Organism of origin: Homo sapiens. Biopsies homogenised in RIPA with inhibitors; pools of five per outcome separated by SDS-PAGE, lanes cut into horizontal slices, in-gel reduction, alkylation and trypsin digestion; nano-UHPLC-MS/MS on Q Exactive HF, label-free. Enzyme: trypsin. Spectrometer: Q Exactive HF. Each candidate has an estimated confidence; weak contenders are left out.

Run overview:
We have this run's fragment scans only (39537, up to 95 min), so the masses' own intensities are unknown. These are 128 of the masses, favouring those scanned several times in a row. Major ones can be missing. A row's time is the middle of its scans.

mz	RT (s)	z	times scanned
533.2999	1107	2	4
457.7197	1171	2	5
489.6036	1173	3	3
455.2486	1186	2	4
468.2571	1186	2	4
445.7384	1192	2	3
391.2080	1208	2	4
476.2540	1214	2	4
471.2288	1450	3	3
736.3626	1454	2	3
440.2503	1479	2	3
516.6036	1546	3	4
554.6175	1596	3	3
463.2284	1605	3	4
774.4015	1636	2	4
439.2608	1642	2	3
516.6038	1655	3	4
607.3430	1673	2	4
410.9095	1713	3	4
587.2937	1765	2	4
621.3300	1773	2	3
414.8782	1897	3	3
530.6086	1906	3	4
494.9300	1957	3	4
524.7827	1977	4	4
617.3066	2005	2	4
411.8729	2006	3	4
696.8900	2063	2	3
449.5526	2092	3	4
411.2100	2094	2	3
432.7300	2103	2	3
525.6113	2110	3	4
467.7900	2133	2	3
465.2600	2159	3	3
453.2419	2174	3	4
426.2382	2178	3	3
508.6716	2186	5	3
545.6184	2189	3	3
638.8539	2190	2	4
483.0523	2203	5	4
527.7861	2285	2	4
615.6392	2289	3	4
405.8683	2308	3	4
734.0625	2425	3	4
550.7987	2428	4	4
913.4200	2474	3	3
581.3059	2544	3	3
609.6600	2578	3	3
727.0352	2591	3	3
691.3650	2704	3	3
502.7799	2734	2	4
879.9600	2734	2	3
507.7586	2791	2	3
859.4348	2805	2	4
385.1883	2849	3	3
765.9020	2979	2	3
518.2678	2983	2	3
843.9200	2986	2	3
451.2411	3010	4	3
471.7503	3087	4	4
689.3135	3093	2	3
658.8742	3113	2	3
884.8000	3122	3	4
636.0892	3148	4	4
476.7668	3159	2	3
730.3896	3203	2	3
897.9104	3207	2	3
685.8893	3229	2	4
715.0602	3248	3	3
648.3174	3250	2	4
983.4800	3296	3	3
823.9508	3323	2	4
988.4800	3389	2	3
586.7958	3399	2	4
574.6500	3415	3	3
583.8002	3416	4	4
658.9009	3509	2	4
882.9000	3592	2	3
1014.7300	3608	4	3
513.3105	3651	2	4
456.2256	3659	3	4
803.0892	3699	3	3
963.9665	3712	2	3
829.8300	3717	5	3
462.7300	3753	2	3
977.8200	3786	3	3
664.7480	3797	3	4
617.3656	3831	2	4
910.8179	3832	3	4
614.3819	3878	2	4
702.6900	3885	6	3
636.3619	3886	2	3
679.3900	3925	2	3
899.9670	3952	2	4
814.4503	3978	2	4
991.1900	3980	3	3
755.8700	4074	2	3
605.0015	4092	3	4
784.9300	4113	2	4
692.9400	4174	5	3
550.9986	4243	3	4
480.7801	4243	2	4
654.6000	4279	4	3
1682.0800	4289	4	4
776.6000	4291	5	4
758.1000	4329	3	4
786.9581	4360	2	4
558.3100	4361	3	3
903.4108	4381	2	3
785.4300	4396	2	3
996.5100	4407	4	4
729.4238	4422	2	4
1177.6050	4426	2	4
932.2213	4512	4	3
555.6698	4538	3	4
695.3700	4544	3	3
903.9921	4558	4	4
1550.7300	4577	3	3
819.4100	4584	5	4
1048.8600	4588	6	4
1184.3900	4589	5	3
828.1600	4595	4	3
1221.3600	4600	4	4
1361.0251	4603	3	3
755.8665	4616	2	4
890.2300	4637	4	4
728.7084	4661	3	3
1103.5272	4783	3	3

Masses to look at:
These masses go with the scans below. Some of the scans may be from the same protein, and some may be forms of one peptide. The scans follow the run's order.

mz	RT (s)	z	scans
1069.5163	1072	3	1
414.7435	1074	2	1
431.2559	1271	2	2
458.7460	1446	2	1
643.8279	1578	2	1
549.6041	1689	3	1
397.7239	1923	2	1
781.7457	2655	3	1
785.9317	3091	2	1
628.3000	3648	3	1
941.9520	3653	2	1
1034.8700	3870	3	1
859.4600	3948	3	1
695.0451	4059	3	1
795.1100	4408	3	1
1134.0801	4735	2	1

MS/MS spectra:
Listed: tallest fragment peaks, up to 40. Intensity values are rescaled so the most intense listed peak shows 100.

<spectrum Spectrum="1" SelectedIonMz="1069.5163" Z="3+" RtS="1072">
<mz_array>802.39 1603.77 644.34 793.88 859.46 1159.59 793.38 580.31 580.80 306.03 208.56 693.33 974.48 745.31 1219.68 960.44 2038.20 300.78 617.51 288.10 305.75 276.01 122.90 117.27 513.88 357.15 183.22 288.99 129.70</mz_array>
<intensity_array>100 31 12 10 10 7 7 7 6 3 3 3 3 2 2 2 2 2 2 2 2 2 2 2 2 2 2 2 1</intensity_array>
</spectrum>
Matches:
1. QAIVYEGQDKNPEMC[Carbamidomethyl]RVLLTHEIM[Oxidation]C[Carbamidomethyl]R	50%
2. QAIVYEGQDKNPEM[Oxidation]C[Carbamidomethyl]RVLLTHEIMC[Carbamidomethyl]R	10%
3. another sequence or form	40%
Source protein: Isoform 2 of Transcription factor COE1 (EBF1, Q9UH73-2), if the peptide is right
Ion assignments (first sequence): y10++ = 644.34, b14-H2O++ = 793.38, y12-NH3++ = 793.88, b14++ = 802.39, b16++ = 960.44, y12 = 1603.77

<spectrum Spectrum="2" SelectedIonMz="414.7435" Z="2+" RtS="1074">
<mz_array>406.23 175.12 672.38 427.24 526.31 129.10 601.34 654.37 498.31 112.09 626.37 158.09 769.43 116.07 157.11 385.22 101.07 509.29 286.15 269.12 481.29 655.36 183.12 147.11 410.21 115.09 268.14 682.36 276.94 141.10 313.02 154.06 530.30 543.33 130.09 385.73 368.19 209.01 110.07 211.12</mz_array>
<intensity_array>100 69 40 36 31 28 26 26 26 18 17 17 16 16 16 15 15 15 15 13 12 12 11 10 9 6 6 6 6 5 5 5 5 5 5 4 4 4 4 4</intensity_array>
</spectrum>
Matches:
1. RAAQVQR	99%
Source protein: Caveolae-associated protein 3 (CAVIN3, Q969G5)
Ion assignments: imm Q = 101.07, imm R-NH3 = 112.09, y1-H2O = 157.11, y1-NH3 = 158.09, y1 = 175.12, b2-NH3 = 211.12, y2-NH3 = 286.15, y3-NH3 = 385.22, p-NH3++ = 406.23, b4-NH3 = 410.21, b4 = 427.24, a5 = 498.31, b5-NH3 = 509.29, b5 = 526.31, y4 = 530.30, y5 = 601.34, b6 = 654.37, y6 = 672.38

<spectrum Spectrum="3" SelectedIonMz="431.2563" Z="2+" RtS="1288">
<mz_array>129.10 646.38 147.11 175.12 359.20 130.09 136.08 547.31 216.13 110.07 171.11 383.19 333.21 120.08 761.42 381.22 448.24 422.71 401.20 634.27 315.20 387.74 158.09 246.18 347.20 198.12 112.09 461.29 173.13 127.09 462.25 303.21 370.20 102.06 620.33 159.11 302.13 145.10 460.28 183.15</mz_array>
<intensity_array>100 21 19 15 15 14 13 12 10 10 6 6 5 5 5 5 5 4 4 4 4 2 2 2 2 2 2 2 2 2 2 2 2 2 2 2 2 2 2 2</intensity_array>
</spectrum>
Matches:
1. SKVVDSVK	99%
Source protein: AKT-interacting protein (AKTIP, Q9H8T0)
Ion assignments: y1-H2O = 129.10, y1-NH3 = 130.09, y1 = 147.11, b2-H2O = 198.12, b2 = 216.13, y2 = 246.18, internal VDS = 302.13, b3 = 315.20, y3 = 333.21, y7++ = 387.74, internal VVDS = 401.20, y4 = 448.24, y5 = 547.31, y6 = 646.38

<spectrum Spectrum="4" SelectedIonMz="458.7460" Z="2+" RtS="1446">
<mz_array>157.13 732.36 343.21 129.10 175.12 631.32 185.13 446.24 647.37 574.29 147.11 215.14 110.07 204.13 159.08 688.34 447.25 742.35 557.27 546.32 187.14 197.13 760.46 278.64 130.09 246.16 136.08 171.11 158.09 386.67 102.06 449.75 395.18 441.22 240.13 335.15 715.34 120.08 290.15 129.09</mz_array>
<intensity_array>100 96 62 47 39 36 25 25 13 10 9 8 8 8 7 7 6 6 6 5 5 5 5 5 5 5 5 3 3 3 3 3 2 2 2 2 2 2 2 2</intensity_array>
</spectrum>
Matches:
1. AITGQGVDR	99%
Source protein: Annexin A9 (ANXA9, O76027)
Ion assignments: a2 = 157.13, y1-NH3 = 158.09, internal TG = 159.08, y1 = 175.12, b2 = 185.13, internal IT-CO = 187.14, internal IT-H2O = 197.13, internal IT = 215.14, y5-H2O++ = 278.64, y2 = 290.15, y4 = 446.24, y5-NH3 = 557.27, y5 = 574.29, y6 = 631.32, y7-NH3 = 715.34, y7 = 732.36

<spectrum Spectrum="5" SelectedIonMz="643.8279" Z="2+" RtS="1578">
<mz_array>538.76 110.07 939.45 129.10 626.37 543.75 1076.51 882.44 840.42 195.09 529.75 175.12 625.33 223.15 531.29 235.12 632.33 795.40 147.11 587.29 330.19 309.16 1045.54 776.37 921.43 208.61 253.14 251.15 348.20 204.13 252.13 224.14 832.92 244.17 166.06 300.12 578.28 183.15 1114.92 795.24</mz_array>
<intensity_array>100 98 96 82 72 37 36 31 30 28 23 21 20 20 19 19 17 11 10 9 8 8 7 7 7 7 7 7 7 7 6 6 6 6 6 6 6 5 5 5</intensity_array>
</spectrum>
Matches:
1. LPHGSYTPTGTR	99%
Source protein: Delta-sarcoglycan (SGCD, Q92629)
Ion assignments: imm H = 110.07, y1 = 175.12, a2 = 183.15, internal HG = 195.09, internal PH = 235.12, b3-H2O = 330.19, b3 = 348.20, y10-H2O++ = 529.75, y5 = 531.29, y10++ = 538.76, y11-H2O++ = 578.28, y11++ = 587.29, y6 = 632.33, y7 = 795.40, y8 = 882.44, y9 = 939.45, y10 = 1076.51

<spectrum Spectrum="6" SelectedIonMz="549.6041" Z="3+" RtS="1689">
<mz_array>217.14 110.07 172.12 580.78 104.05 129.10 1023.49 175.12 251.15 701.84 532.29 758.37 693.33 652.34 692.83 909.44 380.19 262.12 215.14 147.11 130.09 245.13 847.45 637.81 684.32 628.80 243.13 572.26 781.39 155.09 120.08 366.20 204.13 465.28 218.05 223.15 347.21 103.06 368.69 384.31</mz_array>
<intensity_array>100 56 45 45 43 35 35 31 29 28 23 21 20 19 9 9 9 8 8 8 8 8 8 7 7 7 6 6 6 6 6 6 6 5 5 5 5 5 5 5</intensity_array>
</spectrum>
Matches:
1. MIELHNQEYREGK	99%
Source protein: Procathepsin L (CTSL, P07711)
Ion assignments: imm M = 104.05, imm H = 110.07, y1-H2O = 129.10, y1-NH3 = 130.09, y1 = 147.11, y2 = 204.13, internal IE-CO = 215.14, a2 = 217.14, internal LH-CO = 223.15, internal IE = 243.13, b2 = 245.13, internal LH = 251.15, internal ELH = 380.19, y9-NH3++ = 572.26, y9++ = 580.78, y10-NH3++ = 628.80, y5 = 652.34, y11-H2O++ = 692.83, y11-NH3++ = 693.33, y11++ = 701.84, y12++ = 758.37, y6 = 781.39, y7 = 909.44, y8 = 1023.49

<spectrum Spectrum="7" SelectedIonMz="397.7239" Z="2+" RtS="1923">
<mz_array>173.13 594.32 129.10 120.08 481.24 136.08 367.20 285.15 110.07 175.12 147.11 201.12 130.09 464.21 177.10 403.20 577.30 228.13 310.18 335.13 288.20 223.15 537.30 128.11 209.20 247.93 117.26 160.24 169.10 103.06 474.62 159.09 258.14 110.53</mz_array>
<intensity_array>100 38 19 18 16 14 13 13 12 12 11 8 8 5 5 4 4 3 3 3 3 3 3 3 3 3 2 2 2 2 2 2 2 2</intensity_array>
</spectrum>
Matches:
1. SIGNIYK	90%
Source protein: Dynein axonemal heavy chain 11 (DNAH11, Q96DT5)
Ion assignments: y1-H2O = 129.10, y1-NH3 = 130.09, imm Y = 136.08, y1 = 147.11, a2 = 173.13, b2 = 201.12, internal NI = 228.13, b3 = 258.14, internal IGN = 285.15, y2 = 310.18, y4 = 537.30, y5-NH3 = 577.30, y5 = 594.32

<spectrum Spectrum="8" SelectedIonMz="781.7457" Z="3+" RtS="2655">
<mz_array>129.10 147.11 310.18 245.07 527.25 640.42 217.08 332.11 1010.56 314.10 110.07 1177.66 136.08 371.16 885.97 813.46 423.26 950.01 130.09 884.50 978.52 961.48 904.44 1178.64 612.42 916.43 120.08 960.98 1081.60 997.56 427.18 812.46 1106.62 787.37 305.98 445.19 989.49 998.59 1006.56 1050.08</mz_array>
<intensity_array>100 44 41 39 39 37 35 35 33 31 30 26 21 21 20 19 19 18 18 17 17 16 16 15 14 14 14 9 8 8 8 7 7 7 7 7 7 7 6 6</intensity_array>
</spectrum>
Matches:
1. DESLKVDEHLAKQDAQILYK	99%
Source protein: Annexin A3 (ANXA3, P12429)
Ion assignments: imm H = 110.07, y1-H2O = 129.10, y1-NH3 = 130.09, imm Y = 136.08, y1 = 147.11, a2 = 217.08, b2 = 245.07, y2 = 310.18, b3-H2O = 314.10, b3 = 332.11, y3 = 423.26, b4-H2O = 427.18, b4 = 445.19, b9++ = 527.25, b7 = 787.37, y15++ = 885.97, b16++ = 904.44, b8 = 916.43, y16++ = 950.01, b17++ = 960.98, y8-NH3 = 961.48, y8 = 978.52, y17-H2O++ = 997.56, y17++ = 1006.56, y18++ = 1050.08, y9 = 1106.62, y10 = 1177.66

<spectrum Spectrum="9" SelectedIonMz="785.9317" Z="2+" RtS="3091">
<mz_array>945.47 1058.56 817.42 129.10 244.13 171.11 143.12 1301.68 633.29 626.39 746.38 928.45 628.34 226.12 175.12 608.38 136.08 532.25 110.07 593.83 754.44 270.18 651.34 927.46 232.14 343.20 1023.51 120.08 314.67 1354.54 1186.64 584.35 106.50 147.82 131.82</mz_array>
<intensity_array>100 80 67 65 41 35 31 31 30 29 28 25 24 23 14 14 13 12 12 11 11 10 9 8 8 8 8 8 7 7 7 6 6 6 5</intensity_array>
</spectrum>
Matches:
1. GLVDKLQALTGNEGR	99%
Source protein: Anamorsin (CIAPIN1, Q6FI81)
Ion assignments: a2 = 143.12, b2 = 171.11, y1 = 175.12, y2 = 232.14, internal DK = 244.13, b3 = 270.18, internal VDK = 343.20, y5 = 532.25, y11++ = 593.83, b6-H2O = 608.38, b6 = 626.39, y6 = 633.29, y12++ = 651.34, y7 = 746.38, b7 = 754.44, y8 = 817.42, y9-H2O = 927.46, y9-NH3 = 928.45, y9 = 945.47, y10 = 1058.56, y11 = 1186.64, y12 = 1301.68

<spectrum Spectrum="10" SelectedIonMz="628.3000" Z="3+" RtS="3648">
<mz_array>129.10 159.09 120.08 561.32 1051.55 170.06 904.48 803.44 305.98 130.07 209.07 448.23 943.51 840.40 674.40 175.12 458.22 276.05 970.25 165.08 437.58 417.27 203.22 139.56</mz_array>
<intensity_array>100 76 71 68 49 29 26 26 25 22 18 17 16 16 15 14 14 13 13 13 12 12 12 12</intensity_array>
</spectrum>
Matches:
1. WGTDEDKFTEILC[Carbamidomethyl]LR	90%
Source protein: Annexin A3 (ANXA3, P12429)
Ion assignments: imm F = 120.08, imm W = 159.09, y1 = 175.12, y3 = 448.23, y4 = 561.32, y5 = 674.40, y6 = 803.44, y14-NH3++ = 840.40, y8 = 1051.55

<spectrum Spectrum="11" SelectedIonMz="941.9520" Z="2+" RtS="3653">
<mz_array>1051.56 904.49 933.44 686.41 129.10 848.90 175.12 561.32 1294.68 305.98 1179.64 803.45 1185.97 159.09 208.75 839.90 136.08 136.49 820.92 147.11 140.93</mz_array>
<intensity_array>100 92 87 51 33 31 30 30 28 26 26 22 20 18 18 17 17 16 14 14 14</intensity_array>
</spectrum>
Same neutral mass as scan 10, at another charge and at about the same time. The peaks in common include that scan's y1, y4, y6 and y8.
Matches:
1. WGTDEDKFTEILC[Carbamidomethyl]LR	99%
Source protein: Annexin A3 (ANXA3, P12429)
Ion assignments: imm W = 159.09, y1 = 175.12, y4 = 561.32, y6 = 803.45, y14-H2O++ = 839.90, y14++ = 848.90, y7 = 904.49, p-NH3++ = 933.44, y8 = 1051.56, y9 = 1179.64, y10 = 1294.68

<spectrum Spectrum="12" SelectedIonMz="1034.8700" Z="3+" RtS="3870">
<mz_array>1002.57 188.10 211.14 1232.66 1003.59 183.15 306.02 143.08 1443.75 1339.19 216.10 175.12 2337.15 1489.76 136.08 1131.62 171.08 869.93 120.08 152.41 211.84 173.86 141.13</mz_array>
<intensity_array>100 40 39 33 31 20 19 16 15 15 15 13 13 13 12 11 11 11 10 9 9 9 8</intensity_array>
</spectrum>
Matches:
1. NTPLYFADKLHQALQETEPNYQVLIR with an M+1 precursor	40%
2. NTPLYFADKLHQ[Deamidated]ALQETEPNYQVLIR	15%
3. another sequence or form	45%
Source protein: Annexin A9 (ANXA9, O76027), if the peptide is right
Ion assignments (first sequence): imm F = 120.08, imm Y = 136.08, y1 = 175.12, internal PL-CO = 183.15, a2 = 188.10, internal PL = 211.14, b2 = 216.10, y8 = 1002.57, y9 = 1131.62, y10 = 1232.66, y24++ = 1443.75, y12 = 1489.76

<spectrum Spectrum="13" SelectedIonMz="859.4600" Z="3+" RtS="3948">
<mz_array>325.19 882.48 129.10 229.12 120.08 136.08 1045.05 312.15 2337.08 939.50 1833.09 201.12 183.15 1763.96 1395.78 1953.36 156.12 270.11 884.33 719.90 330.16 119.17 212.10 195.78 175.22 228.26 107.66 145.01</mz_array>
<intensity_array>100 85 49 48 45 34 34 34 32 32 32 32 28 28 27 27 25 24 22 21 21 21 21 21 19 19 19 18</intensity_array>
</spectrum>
Matches:
1. IDTASPLNPEAAVLYEKDIQLFK with an M+1 precursor	55%
2. another sequence or form	45%
Source protein: AKT-interacting protein (AKTIP, Q9H8T0), if the peptide is right
Ion assignments: imm F = 120.08, y1-H2O = 129.10, imm Y = 136.08, a2 = 201.12, internal NP = 212.10, b2 = 229.12, b3-H2O = 312.15, internal PLN = 325.19, b3 = 330.16, y15++ = 882.48, y16++ = 939.50, y11 = 1395.78, y15 = 1763.96

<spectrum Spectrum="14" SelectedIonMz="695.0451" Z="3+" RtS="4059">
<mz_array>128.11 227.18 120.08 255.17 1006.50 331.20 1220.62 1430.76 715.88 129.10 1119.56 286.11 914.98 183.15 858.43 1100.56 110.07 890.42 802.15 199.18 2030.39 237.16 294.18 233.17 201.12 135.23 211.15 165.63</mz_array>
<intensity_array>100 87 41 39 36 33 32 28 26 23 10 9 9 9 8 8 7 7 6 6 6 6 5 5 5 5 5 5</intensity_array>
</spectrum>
Matches:
1. RPLREPVEIPRPFGFQSG with an M+1 precursor	45%
2. another sequence or form	55%
Source protein: Testis-specific Y-encoded-like protein 1 (TSPYL1, Q9H0U9), if the peptide is right
Ion assignments: imm F = 120.08, y13++ = 715.88, y15++ = 858.43, y16++ = 914.98, y13 = 1430.76

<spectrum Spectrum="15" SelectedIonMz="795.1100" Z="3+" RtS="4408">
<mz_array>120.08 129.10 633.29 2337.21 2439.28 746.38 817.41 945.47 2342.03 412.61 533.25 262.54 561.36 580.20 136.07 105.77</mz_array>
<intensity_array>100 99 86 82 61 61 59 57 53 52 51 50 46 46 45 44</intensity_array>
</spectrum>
Matches:
1. SSPVEALKGLVDKLQALTGNEGR with an M+1 precursor	60%
2. another sequence or form	40%
Source protein: Anamorsin (CIAPIN1, Q6FI81), if the peptide is right
Ion assignments: y6 = 633.29, y7 = 746.38, y8 = 817.41, y9 = 945.47

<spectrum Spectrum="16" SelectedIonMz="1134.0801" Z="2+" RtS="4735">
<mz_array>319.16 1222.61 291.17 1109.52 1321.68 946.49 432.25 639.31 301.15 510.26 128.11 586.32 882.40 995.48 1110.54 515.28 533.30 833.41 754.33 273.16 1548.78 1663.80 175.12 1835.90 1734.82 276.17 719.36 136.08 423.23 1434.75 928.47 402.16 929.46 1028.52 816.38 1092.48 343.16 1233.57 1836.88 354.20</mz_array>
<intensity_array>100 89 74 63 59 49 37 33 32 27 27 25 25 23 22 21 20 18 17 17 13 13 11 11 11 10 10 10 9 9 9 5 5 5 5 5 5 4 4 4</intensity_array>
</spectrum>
Matches:
1. [Acetyl]-IYLTADNLVLNLQDESFTR	65%
2. another sequence or form	35%
Source protein: Prohibitin-2 (PHB2, Q99623), if the peptide is right
Ion assignments: a1 = 128.11, imm Y = 136.08, y1 = 175.12, y2 = 276.17, a2 = 291.17, b2-H2O = 301.15, b2 = 319.16, internal DNL = 343.16, internal TADN = 402.16, y3 = 423.23, b3 = 432.25, y4 = 510.26, b4-H2O = 515.28, b4 = 533.30, b5-H2O = 586.32, y5 = 639.31, b6 = 719.36, y6 = 754.33, b7-NH3 = 816.38, b7 = 833.41, y7 = 882.40, b8-H2O = 928.47, b8-NH3 = 929.46, b8 = 946.49, y8 = 995.48, b9-NH3 = 1028.52, y9 = 1109.52, y10 = 1222.61, y11 = 1321.68, y12 = 1434.75, y16 = 1835.90

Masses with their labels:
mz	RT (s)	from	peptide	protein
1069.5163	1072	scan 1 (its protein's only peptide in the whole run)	QAIVYEGQDKNPEMC[Carbamidomethyl]RVLLTHEIM[Oxidation]C[Carbamidomethyl]R (uncertain)	EBF1, if the peptide is right (rests on one peptide)
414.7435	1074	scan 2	RAAQVQR	CAVIN3
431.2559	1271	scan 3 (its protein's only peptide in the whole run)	SKVVDSVK	AKTIP (rests on one peptide)
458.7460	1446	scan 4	AITGQGVDR	ANXA9
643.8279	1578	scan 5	LPHGSYTPTGTR	SGCD
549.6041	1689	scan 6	MIELHNQEYREGK	CTSL
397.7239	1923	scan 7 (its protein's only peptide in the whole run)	SIGNIYK	DNAH11 (rests on one peptide)
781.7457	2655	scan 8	DESLKVDEHLAKQDAQILYK	ANXA3
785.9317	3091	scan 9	GLVDKLQALTGNEGR	CIAPIN1
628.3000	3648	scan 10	WGTDEDKFTEILC[Carbamidomethyl]LR	ANXA3
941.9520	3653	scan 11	WGTDEDKFTEILC[Carbamidomethyl]LR	ANXA3
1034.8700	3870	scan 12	NTPLYFADKLHQALQETEPNYQVLIR with an M+1 precursor (only a guess)	ANXA9, if the peptide is right
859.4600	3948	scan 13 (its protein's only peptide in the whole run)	IDTASPLNPEAAVLYEKDIQLFK with an M+1 precursor (uncertain)	AKTIP, if the peptide is right (rests on one peptide)
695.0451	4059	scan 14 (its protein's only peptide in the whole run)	RPLREPVEIPRPFGFQSG with an M+1 precursor (only a guess)	TSPYL1, if the peptide is right (rests on one peptide)
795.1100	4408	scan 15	SSPVEALKGLVDKLQALTGNEGR with an M+1 precursor (uncertain)	CIAPIN1, if the peptide is right
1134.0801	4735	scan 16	[Acetyl]-IYLTADNLVLNLQDESFTR (uncertain)	PHB2, if the peptide is right

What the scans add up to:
- Scans 8, 10 and 11: 2 peptides of Annexin A3 (ANXA3, P12429). These scans cover residues 165-184 and 190-204 of its 323 residues.